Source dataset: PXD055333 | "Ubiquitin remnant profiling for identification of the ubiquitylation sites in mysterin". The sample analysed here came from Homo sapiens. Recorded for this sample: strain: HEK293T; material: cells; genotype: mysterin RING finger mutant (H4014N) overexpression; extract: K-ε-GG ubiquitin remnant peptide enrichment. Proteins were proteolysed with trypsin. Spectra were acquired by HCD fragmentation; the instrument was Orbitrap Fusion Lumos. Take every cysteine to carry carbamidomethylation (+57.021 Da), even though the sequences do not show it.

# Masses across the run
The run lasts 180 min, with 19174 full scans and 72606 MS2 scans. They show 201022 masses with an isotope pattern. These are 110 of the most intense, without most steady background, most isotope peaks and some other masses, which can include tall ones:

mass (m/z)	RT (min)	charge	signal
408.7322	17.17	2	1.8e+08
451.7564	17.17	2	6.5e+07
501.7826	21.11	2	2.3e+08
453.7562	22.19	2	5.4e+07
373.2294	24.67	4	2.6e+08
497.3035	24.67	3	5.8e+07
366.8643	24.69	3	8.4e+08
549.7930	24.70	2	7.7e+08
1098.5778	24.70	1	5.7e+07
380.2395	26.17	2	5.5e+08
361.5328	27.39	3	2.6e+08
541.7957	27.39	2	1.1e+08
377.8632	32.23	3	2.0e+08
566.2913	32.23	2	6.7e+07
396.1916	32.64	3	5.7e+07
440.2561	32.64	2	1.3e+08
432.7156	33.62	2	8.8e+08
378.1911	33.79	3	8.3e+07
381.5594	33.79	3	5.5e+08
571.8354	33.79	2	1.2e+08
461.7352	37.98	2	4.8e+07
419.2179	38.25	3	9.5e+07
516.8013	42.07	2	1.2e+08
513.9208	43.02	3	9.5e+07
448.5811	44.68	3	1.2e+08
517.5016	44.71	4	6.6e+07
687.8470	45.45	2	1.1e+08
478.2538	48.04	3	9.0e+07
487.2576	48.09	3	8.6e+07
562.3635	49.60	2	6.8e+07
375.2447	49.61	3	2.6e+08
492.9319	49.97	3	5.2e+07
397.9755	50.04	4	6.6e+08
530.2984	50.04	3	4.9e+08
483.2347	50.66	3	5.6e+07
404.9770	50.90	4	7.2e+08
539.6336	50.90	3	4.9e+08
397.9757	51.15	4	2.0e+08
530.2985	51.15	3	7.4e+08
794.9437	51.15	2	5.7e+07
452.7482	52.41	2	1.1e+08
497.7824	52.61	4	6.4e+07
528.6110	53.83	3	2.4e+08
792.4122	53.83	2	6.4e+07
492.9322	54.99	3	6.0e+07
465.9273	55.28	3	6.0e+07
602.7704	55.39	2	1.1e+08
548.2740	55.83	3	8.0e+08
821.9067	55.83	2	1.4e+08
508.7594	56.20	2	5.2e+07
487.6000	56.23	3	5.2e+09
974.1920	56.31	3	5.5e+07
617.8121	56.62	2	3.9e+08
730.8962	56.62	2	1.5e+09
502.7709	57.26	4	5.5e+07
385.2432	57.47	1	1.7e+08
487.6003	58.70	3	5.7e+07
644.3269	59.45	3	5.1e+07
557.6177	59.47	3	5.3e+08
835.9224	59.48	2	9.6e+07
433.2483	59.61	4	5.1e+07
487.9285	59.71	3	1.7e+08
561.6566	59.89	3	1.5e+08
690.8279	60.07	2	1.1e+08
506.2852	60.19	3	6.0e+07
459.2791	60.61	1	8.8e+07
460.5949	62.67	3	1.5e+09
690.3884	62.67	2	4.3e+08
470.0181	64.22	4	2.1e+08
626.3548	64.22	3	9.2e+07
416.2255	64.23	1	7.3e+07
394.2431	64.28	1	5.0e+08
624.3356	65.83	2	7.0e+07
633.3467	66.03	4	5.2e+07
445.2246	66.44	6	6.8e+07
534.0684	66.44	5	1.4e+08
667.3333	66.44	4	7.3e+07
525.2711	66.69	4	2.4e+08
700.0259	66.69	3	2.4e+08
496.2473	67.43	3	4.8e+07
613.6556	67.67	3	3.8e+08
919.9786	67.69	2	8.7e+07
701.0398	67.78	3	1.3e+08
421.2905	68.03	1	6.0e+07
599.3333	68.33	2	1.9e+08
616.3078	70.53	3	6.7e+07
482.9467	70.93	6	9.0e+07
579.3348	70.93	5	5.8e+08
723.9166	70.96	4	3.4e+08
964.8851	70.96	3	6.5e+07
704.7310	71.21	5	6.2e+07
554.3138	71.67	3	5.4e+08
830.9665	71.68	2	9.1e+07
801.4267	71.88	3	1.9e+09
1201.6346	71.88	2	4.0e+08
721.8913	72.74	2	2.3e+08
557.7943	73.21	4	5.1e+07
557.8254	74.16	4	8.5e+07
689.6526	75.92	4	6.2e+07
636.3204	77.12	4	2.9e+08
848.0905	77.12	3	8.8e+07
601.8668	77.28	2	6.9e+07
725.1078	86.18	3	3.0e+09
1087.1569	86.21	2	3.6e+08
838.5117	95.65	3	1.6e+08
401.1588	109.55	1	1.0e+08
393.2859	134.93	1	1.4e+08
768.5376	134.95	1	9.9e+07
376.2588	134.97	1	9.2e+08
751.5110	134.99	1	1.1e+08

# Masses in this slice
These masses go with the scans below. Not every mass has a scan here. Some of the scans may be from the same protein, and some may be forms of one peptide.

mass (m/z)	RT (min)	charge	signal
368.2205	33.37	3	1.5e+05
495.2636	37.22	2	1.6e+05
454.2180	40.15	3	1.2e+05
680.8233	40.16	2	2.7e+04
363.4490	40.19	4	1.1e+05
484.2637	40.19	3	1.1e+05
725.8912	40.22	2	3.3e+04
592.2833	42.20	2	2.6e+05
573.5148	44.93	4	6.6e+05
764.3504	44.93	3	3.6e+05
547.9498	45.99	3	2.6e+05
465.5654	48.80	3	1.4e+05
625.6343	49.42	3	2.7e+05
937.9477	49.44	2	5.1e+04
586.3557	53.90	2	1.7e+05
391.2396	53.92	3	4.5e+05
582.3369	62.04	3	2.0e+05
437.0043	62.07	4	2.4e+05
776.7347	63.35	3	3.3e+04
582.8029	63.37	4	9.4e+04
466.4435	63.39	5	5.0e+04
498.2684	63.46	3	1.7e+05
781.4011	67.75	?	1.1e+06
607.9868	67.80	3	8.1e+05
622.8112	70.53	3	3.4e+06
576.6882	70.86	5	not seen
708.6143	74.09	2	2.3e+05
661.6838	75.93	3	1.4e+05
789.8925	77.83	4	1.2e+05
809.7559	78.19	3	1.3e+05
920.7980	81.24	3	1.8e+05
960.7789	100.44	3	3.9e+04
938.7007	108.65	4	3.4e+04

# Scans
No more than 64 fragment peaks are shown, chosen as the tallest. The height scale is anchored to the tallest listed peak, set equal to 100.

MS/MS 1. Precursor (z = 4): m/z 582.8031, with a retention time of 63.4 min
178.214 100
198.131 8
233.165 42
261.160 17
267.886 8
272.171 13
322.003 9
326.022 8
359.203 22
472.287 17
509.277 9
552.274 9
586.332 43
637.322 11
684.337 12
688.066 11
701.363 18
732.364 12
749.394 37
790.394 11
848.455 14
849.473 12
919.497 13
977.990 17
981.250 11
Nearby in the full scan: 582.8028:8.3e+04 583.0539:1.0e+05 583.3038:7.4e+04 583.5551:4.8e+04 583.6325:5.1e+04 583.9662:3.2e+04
Annotated peaks:
m/z 272.171: y2 +PR
m/z 359.203: y3 +S
m/z 472.287: y4 +L
m/z 586.332: y5 +N
m/z 749.394: y6 +Y
m/z 848.455: y7 +V
m/z 919.497: y8 +A
m/z 977.990: y16^2
m/z 261.160: b2 +LF
m/z 790.394: b13^2
m/z 732.364: y6-NH3
m/z 233.165: a2
Candidates, best first: {"LFLDSK[GG]HPGHYAVYNLSPR": 0.99}
From: Cyclin-G-associated kinase (GAK, O14976)

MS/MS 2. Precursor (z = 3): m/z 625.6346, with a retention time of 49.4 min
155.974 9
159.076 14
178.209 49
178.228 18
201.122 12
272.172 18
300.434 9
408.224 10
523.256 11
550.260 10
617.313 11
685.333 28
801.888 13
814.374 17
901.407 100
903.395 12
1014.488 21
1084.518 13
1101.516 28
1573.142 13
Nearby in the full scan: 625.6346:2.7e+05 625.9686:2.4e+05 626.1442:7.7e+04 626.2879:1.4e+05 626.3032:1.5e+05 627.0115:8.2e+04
Annotated peaks:
m/z 408.224: y3 +NFK
m/z 685.333: y5 +YN
m/z 814.374: y6 +E
m/z 901.407: y7 +S
m/z 1014.488: y8 +L
m/z 1101.516: y9 +S
m/z 159.076: b2 +TG
m/z 201.122: int SL
Candidates, best first: {"TGSSAQK[GG]SLSEYNNFK": 0.90}
From: DNA-directed RNA polymerase II subunit RPB1 (POLR2A, P24928)

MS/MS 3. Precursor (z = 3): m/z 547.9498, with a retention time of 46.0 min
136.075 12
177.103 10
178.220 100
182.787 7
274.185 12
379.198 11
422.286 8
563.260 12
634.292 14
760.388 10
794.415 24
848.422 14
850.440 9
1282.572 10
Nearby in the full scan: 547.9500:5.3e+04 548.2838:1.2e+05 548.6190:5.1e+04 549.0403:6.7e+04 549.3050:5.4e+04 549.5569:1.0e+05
Annotated peaks:
m/z 274.185: y2 +VR
m/z 794.415: y5 +YK[GG]D
m/z 563.260: b4
m/z 634.292: b5 +A
m/z 848.422: b7 +TL
m/z 136.075: Y immonium
Candidates, best first: {"RYNEATLYK[GG]DVR": 0.90}
From: tRNA endonuclease ANKZF1 (ANKZF1, Q9H8Y5)

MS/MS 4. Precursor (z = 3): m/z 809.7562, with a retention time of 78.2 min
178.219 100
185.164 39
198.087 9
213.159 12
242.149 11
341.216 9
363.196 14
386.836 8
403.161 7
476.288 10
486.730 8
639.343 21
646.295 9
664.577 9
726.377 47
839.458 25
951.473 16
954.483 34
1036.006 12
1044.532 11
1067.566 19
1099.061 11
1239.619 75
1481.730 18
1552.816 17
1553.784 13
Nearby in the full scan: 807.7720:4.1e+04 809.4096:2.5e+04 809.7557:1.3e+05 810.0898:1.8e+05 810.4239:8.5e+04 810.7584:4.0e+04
Annotated peaks:
m/z 363.196: y3 +TSR
m/z 476.288: y4 +I
m/z 639.343: y5 +Y
m/z 726.377: y6 +S
m/z 839.458: y7 +I
m/z 954.483: y8 +D
m/z 1067.566: y9 +L
m/z 1239.619: y11 +GD
m/z 1481.730: y12 +K[GG]
m/z 213.159: b2 +VI
m/z 341.216: b3 +Q
m/z 185.164: a2
m/z 242.149: int IQ
Candidates, best first: {"VIQSVANYAK[GG]GDLDISYITSR": 0.99}
From: Cyclin-G-associated kinase (GAK, O14976)

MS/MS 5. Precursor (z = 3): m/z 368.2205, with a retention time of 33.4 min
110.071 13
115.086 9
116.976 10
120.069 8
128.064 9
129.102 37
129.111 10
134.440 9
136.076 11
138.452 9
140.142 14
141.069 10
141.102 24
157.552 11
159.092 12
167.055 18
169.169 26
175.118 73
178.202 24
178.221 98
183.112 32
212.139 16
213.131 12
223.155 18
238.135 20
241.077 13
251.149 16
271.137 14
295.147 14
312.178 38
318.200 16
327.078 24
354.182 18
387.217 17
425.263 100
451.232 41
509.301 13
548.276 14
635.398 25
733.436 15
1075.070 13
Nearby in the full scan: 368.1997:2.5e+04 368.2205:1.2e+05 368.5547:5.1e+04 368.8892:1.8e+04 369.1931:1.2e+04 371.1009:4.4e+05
Annotated peaks:
m/z 175.118: y1 +R
m/z 312.178: y2 +H
m/z 425.263: y3 +I
m/z 213.131: y3^2
m/z 635.398: y5 +PI
m/z 318.200: y5^2
m/z 295.147: y2-NH3
m/z 354.182: b2-NH3
m/z 451.232: b3-NH3
m/z 548.276: b4-NH3
m/z 110.071: H immonium
m/z 129.111: R immonium
Candidates, best first: {"QK[GG]PPIIHR": 0.95}
From: Cyclin-G-associated kinase (GAK, O14976)

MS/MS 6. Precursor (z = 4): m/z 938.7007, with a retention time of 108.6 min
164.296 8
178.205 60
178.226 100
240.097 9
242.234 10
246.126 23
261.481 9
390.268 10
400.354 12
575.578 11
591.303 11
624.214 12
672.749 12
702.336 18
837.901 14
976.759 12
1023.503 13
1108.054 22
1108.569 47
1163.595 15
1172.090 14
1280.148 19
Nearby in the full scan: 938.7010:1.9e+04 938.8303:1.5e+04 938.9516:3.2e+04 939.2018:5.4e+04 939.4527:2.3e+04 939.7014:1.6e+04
Annotated peaks:
m/z 702.336: y6
m/z 837.901: y13^2
m/z 1108.054: y18^2
m/z 1172.090: y19^2 +Q
m/z 1163.595: y19-NH3^2
m/z 246.126: a2
Candidates, best first: {"CIESNMLTDMTLQGIEQISK[GG]VYMHLPQTDNK": 0.55}
From: DNA-directed RNA polymerase II subunit RPB1 (POLR2A, P24928), if the peptide is right

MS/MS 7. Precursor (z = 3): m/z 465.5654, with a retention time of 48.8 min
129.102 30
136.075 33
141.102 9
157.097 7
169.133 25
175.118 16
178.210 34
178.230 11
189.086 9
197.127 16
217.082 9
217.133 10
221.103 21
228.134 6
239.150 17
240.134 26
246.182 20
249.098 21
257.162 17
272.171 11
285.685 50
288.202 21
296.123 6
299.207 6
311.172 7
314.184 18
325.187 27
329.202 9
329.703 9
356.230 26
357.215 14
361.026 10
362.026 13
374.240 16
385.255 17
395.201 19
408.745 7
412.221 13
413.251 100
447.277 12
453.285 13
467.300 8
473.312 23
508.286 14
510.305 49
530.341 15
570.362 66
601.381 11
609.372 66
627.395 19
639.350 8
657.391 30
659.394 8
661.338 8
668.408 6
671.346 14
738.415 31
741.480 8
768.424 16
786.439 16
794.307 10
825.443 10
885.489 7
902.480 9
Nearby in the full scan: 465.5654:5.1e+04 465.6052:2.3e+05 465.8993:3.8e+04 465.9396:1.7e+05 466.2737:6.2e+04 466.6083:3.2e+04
Annotated peaks:
m/z 175.118: y1 +R
m/z 288.202: y2 +L
m/z 530.341: y3 +K[GG]
m/z 601.381: y4 +A
m/z 329.703: y5^2 +G
m/z 249.098: b2 +[Gln->pyro-Glu]-QH
m/z 794.307: b7
m/z 257.162: y3-NH3^2
m/z 221.103: a2
Candidates, best first: {"[Gln->pyro-Glu]-QHPFEDGAK[GG]LR": 0.90}
From: Cyclin-G-associated kinase (GAK, O14976)

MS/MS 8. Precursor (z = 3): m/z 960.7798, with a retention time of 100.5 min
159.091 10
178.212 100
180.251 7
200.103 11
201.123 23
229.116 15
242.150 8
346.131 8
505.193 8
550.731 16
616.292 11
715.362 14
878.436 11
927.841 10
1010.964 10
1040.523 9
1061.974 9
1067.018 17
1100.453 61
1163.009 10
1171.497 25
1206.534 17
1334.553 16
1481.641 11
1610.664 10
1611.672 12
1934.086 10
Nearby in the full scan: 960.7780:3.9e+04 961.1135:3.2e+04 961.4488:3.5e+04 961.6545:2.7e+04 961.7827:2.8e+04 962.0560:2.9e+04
Annotated peaks:
m/z 1100.453: y8
m/z 550.731: y8^2
m/z 1171.497: y9 +A
m/z 1334.553: y10 +Y
m/z 1610.664: y12 +EF
m/z 229.116: b2 +EV
m/z 201.123: a2
m/z 242.150: int IQ
m/z 159.091: W immonium
m/z 1611.672: y12 13C
Candidates, best first: {"EVIQSDSLWLVEFYAPWCGHCQR": 0.90}
From: Protein disulfide-isomerase A6 (PDIA6, Q15084)

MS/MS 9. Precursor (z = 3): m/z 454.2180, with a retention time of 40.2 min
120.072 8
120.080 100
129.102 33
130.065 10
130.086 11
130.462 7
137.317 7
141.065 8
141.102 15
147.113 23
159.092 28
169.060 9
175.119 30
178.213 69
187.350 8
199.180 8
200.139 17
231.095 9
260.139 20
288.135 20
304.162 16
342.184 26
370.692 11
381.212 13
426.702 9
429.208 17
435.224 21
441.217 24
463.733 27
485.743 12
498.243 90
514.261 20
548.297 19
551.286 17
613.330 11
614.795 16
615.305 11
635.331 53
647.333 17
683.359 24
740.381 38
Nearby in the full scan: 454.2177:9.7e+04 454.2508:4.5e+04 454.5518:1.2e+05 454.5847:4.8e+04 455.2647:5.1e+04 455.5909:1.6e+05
Annotated peaks:
m/z 175.119: y1 +R
m/z 304.162: y2 +E
m/z 441.217: y3 +H
m/z 498.243: y4 +G
m/z 740.381: y5 +K[GG]
m/z 370.692: y5^2
m/z 463.733: y6^2 +W
m/z 514.261: y7^2 +T
m/z 169.060: b2-H2O
m/z 260.139: int TW-CO
m/z 288.135: int TW
m/z 120.080: F immonium
m/z 159.092: W immonium
Candidates, best first: {"EGFTWK[GG]GHER": 0.99}
From: Lethal(2) giant larvae protein homolog 1 (LLGL1, Q15334)

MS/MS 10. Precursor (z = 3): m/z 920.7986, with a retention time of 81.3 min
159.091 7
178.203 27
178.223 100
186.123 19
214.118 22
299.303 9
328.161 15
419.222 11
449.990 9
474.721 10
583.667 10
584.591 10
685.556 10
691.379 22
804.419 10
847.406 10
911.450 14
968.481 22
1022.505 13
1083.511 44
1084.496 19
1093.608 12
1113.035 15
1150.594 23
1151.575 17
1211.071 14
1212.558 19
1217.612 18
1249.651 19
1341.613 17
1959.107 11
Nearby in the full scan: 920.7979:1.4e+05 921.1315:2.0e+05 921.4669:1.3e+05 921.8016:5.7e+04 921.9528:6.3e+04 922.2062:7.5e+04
Annotated peaks:
m/z 691.379: y7
m/z 911.450: y9 +GY
m/z 968.481: y10 +G
m/z 1083.511: y11 +N[Deamidated]
m/z 214.118: b2 +NV
m/z 328.161: b3 +N
m/z 186.123: a2
Candidates, best first: {"NVNPK[GG]SPITELLEQN[Deamidated]GGYGSATLSR": 0.90}
From: Cyclin-G-associated kinase (GAK, O14976)

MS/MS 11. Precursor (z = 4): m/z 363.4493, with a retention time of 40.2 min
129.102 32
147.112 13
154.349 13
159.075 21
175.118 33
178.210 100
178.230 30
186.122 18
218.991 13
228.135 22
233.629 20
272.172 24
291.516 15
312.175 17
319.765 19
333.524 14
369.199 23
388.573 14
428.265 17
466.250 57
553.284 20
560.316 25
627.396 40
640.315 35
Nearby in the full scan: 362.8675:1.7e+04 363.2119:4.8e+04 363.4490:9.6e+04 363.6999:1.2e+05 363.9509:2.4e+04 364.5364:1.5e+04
Annotated peaks:
m/z 175.118: y1 +R
m/z 312.175: y2 +H
m/z 369.199: y3 +G
m/z 466.250: y4 +P
m/z 233.629: y4^2
m/z 553.284: y5 +S
m/z 640.315: y6 +S
m/z 228.135: b2 +LN
Candidates, best first: {"LNVLEK[GG]SSPGHR": 0.99}
From: Elongation factor 1-delta (EEF1D, P29692)

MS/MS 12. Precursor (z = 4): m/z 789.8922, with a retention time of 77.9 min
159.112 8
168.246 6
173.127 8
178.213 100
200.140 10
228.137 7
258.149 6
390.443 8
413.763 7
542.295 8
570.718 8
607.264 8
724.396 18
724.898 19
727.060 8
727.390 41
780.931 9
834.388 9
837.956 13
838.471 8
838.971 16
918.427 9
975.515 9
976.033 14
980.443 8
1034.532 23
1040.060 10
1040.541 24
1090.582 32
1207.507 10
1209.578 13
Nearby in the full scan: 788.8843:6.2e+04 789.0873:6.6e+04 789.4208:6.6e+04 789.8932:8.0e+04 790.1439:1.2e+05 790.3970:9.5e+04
Annotated peaks:
m/z 1034.532: y8
m/z 724.396: y12^2
m/z 780.931: y13^2 +L
m/z 837.956: y14^2 +N
m/z 975.515: y16^2 +FQ
m/z 1040.060: y17^2 +E
m/z 1207.507: b12
m/z 258.149: y2-H2O
m/z 724.898: y12^2 13C
Candidates, best first: {"YGEDGLAGESVEFQNLATLKPSNK[GG]AFEK": 0.50, "YGEDGLAGESVEFQNLATLKPSNKAFEK[GG]": 0.10}
From: DNA-directed RNA polymerase II subunit RPB1 (POLR2A, P24928), if the peptide is right

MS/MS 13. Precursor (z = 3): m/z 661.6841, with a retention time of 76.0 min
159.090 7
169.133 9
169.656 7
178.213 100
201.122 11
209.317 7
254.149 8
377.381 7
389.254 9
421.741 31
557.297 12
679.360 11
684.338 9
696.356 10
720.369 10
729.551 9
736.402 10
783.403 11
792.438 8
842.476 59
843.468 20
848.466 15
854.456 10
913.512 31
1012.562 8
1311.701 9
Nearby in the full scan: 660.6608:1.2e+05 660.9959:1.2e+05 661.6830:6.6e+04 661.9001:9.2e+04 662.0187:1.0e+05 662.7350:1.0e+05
Annotated peaks:
m/z 389.254: y2 +K[GG]K
m/z 842.476: y6
m/z 421.741: y6^2
m/z 913.512: y7 +A
m/z 1012.562: y8 +V
m/z 1311.701: y11 +ADL
m/z 848.466: y15^2
m/z 254.149: int PVG
m/z 159.090: W immonium
Candidates, best first: {"WTPVGMADLVAPEQVK[GG]K": 0.70, "WTPVGMADLVAPEQVKK[GG]": 0.15}
From: Cyclin-G-associated kinase (GAK, O14976)

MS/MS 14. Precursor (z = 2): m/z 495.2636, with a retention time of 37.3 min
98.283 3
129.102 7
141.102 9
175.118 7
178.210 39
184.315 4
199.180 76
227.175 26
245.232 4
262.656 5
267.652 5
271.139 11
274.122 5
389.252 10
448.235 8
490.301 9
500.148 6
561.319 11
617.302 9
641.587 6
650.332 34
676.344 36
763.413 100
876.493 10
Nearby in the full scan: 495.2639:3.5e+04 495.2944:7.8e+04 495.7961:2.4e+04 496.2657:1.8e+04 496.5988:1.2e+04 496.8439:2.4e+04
Annotated peaks:
m/z 175.118: y1 +R
m/z 448.235: y3 +LC
m/z 561.319: y4 +I
m/z 676.344: y5 +D
Candidates, best first: {"AK[GG]DILCR": 0.90}
From: DNA-directed RNA polymerase II subunit RPB1 (POLR2A, P24928)

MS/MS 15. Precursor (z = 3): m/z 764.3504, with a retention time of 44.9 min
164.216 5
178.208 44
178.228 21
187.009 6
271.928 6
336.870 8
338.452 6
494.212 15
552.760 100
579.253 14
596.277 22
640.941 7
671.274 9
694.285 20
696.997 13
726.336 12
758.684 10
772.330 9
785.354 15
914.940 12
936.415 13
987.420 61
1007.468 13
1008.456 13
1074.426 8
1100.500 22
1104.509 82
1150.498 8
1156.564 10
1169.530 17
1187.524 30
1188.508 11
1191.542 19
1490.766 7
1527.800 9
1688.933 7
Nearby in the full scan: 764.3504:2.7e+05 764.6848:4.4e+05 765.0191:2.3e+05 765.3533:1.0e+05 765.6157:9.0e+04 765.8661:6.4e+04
Annotated peaks:
m/z 579.253: y5
m/z 694.285: y6 +D
m/z 936.415: y7 +K[GG]
m/z 1007.468: y8 +A
m/z 1104.509: y9 +P
m/z 552.760: y9^2
m/z 1191.542: y10 +S
m/z 596.277: y10^2
m/z 914.940: y17^2
m/z 696.997: y19^3 +PY
m/z 671.274: b6
m/z 772.330: b7 +T
m/z 987.420: b10 +SGA
m/z 494.212: b10^2
m/z 1100.500: b11 +L
m/z 1187.524: b12 +S
m/z 1169.530: b12-H2O
m/z 758.684: p-NH3^3
Candidates, best first: {"SDPYHATSGALSPAK[GG]DCGSQK": 0.99}
From: Gap junction alpha-1 protein (GJA1, P17302)

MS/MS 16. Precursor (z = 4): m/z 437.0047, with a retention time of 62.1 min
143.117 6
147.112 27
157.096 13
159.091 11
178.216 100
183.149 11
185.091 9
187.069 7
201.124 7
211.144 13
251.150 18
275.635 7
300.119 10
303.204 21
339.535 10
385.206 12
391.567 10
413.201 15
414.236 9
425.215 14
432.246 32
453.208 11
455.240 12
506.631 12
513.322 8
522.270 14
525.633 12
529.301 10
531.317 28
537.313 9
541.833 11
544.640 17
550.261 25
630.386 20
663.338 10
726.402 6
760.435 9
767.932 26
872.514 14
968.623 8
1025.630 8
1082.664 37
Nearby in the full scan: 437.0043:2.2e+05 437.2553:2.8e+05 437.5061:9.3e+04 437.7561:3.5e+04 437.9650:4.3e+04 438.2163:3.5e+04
Annotated peaks:
m/z 147.112: y1 +K
m/z 303.204: y3 +GV
m/z 432.246: y4 +E
m/z 531.317: y5 +V
m/z 630.386: y6 +V
m/z 872.514: y7 +K[GG]
m/z 1082.664: y9 +PI
m/z 541.833: y9^2
m/z 767.932: y13^2
m/z 544.640: y14^3 +P
m/z 211.144: b2 +LP
m/z 413.201: b4 +SD
m/z 663.338: b6 +LH
m/z 414.236: y4-H2O
m/z 183.149: a2
m/z 385.206: a4
m/z 157.096: int GV
m/z 185.091: int PS
m/z 251.150: int LH
m/z 300.119: int PSD
m/z 453.208: int SDLH
m/z 550.261: int PSDLH
Candidates, best first: {"LPSDLHPIK[GG]VVEGVK": 0.98}
From: DNA-directed RNA polymerase II subunit RPB1 (POLR2A, P24928)

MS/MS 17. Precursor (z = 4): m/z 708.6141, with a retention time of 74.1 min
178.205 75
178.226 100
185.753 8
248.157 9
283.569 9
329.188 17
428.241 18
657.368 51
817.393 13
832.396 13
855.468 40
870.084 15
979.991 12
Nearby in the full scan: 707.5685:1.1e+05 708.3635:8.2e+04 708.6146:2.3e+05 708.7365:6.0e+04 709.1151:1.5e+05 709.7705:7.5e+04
Annotated peaks:
m/z 657.368: y6
m/z 329.188: y6^2
m/z 855.468: y8 +PT
m/z 428.241: y8^2
m/z 979.991: b16-NH3^2
Candidates, best first: {"QDVIEVIEK[GG]AHNNELEPTPGNTLR isolated at M+1": 0.60}
From: DNA-directed RNA polymerase II subunit RPB1 (POLR2A, P24928), if the peptide is right

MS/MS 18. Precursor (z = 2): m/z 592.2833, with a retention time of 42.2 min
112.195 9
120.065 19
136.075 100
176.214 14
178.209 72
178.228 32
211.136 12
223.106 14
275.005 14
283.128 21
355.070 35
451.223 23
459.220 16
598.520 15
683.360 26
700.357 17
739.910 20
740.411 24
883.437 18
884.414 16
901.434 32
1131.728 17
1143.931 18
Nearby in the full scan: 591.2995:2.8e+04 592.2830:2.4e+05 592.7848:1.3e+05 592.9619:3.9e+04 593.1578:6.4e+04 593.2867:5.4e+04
Annotated peaks:
m/z 120.065: y1 +T
m/z 283.128: y2 +Y
m/z 459.220: b3 +SK[GG]E
m/z 700.357: b5 +QL
m/z 901.434: b7 +NS
m/z 451.223: b7^2
m/z 884.414: b7-NH3
m/z 136.075: Y immonium
Candidates, best first: {"SK[GG]EQLNSYT": 0.99}
From: Isoform 4 of Neuronal membrane glycoprotein M6-b (GPM6B, Q13491-4)

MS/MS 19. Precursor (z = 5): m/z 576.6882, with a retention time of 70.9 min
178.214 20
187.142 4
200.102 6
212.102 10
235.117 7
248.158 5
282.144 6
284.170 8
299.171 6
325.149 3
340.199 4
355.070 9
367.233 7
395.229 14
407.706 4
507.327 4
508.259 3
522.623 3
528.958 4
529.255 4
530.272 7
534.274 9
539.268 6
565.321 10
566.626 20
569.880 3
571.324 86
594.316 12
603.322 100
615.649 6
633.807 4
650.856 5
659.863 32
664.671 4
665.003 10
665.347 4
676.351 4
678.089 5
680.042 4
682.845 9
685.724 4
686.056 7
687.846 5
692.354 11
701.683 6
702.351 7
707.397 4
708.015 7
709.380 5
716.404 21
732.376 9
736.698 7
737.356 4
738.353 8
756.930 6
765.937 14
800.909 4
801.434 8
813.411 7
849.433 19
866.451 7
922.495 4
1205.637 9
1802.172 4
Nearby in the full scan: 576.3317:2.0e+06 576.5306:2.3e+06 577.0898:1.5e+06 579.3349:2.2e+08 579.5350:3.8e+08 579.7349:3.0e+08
Annotated peaks:
m/z 248.158: y2 +TK
m/z 676.351: y6
m/z 813.411: y7 +H
m/z 682.845: y12^2
m/z 732.376: y13^2 +V
m/z 800.909: y14^2 +H
m/z 534.274: y14^3
m/z 849.433: y15^2 +P
m/z 566.626: y15^3
m/z 615.649: y16^3 +F
m/z 664.671: y17^3 +F
m/z 736.698: y19^3 +SE
m/z 212.102: b2 +NP
Candidates, best first: {"NPK[GG]FASEFFPHVVDVTHHEDALTK": 0.90}
From: Metalloreductase STEAP2 (STEAP2, Q8NFT2)

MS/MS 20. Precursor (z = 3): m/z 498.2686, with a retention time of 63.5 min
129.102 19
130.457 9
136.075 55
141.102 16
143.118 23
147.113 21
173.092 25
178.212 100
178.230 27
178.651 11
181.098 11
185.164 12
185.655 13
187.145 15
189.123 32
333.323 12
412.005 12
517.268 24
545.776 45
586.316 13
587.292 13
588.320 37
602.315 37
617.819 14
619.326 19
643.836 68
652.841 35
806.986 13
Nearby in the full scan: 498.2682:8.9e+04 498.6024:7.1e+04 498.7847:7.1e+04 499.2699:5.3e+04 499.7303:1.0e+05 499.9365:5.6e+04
Annotated peaks: nothing assigned
Candidates, best first: not identified

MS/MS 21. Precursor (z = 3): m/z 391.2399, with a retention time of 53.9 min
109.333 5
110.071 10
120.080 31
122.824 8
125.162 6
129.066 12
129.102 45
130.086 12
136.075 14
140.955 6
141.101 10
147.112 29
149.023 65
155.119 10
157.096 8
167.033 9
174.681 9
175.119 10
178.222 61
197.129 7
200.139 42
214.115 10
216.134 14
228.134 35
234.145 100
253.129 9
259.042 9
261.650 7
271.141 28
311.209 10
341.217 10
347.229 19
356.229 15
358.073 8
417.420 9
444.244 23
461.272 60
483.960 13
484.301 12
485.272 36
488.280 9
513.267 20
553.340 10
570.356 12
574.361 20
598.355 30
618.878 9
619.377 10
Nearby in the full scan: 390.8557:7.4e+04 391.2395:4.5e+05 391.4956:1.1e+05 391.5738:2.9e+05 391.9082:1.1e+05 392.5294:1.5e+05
Annotated peaks:
m/z 147.112: y1 +K
m/z 234.145: y2 +S
m/z 347.229: y3 +I
m/z 461.272: y4 +N
m/z 574.361: y5 +I
m/z 356.229: b2 +LK[GG]
m/z 485.272: b3 +E
m/z 598.355: b4 +L
m/z 129.102: y1-H2O
m/z 130.086: y1-NH3
m/z 216.134: y2-H2O
m/z 444.244: y4-NH3
m/z 570.356: a4
m/z 341.217: int LIN
Candidates, best first: {"LK[GG]ELINISK": 0.99}
From: DNA-directed RNA polymerase II subunit RPB1 (POLR2A, P24928)

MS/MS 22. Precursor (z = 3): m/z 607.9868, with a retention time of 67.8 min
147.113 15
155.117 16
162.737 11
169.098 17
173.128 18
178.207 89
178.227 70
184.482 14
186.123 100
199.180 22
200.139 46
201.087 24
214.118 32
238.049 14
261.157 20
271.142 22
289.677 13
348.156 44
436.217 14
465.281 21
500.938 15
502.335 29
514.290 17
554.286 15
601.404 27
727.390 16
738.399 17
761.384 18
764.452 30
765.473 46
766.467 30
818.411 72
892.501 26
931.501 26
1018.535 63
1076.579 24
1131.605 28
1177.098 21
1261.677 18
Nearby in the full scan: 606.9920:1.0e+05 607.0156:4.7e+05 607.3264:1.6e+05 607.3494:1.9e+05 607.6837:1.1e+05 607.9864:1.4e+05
Annotated peaks:
m/z 761.384: y5
m/z 818.411: y6 +G
m/z 931.501: y7 +L
m/z 1018.535: y8 +S
m/z 1131.605: y9 +L
m/z 200.139: a2
Candidates, best first: {"NLFSQTLSLGSQK[GG]ER": 0.90}
From: NAD-dependent protein deacetylase sirtuin-2 (SIRT2, Q8IXJ6)

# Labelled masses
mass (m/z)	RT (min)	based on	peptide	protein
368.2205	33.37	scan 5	QK[GG]PPIIHR	GAK
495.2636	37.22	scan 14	AK[GG]DILCR	POLR2A
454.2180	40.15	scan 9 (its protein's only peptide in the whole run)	EGFTWK[GG]GHER	LLGL1 (rests on one peptide)
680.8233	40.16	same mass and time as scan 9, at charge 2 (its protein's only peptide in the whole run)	EGFTWK[GG]GHER	LLGL1 (rests on one peptide)
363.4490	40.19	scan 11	LNVLEK[GG]SSPGHR	EEF1D
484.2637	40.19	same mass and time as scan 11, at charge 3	LNVLEK[GG]SSPGHR	EEF1D
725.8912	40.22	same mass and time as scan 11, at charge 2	LNVLEK[GG]SSPGHR	EEF1D
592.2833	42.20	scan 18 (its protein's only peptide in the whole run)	SK[GG]EQLNSYT	GPM6B (rests on one peptide)
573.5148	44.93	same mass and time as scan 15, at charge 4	SDPYHATSGALSPAK[GG]DCGSQK	GJA1
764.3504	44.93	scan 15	SDPYHATSGALSPAK[GG]DCGSQK	GJA1
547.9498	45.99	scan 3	RYNEATLYK[GG]DVR	ANKZF1
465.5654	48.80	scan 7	[Gln->pyro-Glu]-QHPFEDGAK[GG]LR	GAK
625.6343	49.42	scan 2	TGSSAQK[GG]SLSEYNNFK	POLR2A
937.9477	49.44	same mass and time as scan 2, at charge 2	TGSSAQK[GG]SLSEYNNFK	POLR2A
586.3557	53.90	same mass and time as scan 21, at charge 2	LK[GG]ELINISK	POLR2A
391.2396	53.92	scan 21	LK[GG]ELINISK	POLR2A
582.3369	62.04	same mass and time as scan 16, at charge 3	LPSDLHPIK[GG]VVEGVK	POLR2A
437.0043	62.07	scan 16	LPSDLHPIK[GG]VVEGVK	POLR2A
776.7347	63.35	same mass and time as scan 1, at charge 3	LFLDSK[GG]HPGHYAVYNLSPR	GAK
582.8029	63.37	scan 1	LFLDSK[GG]HPGHYAVYNLSPR	GAK
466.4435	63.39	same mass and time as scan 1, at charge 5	LFLDSK[GG]HPGHYAVYNLSPR	GAK
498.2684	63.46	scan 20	unknown	-
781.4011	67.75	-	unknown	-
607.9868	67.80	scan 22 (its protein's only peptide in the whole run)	NLFSQTLSLGSQK[GG]ER	SIRT2 (rests on one peptide)
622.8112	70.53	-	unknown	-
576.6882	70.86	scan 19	NPK[GG]FASEFFPHVVDVTHHEDALTK	STEAP2
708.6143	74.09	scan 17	QDVIEVIEK[GG]AHNNELEPTPGNTLR isolated at M+1 (uncertain)	POLR2A, if the peptide is right
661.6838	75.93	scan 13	WTPVGMADLVAPEQVK[GG]K (site uncertain)	GAK
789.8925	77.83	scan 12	YGEDGLAGESVEFQNLATLKPSNK[GG]AFEK (only a guess)	POLR2A, if the peptide is right
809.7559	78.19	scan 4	VIQSVANYAK[GG]GDLDISYITSR	GAK
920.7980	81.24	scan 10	NVNPK[GG]SPITELLEQN[Deamidated]GGYGSATLSR	GAK
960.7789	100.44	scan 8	EVIQSDSLWLVEFYAPWCGHCQR	PDIA6
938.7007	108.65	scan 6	CIESNMLTDMTLQGIEQISK[GG]VYMHLPQTDNK (uncertain)	POLR2A, if the peptide is right

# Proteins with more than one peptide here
- Scans 1, 4, 5, 7, 10 and 13: 6 peptides of Cyclin-G-associated kinase (GAK, O14976). These scans cover residues 165-172, 260-270, 321-345, 396-416, 440-458 and 1249-1265 of its 1311 residues.
- Scans 2, 14, 16 and 21: 4 peptides of DNA-directed RNA polymerase II subunit RPB1 (POLR2A, P24928). These scans cover residues 752-767, 1000-1014, 1124-1132 and 1154-1160 of its 1970 residues. Scans 6, 12 and 17 may belong here too.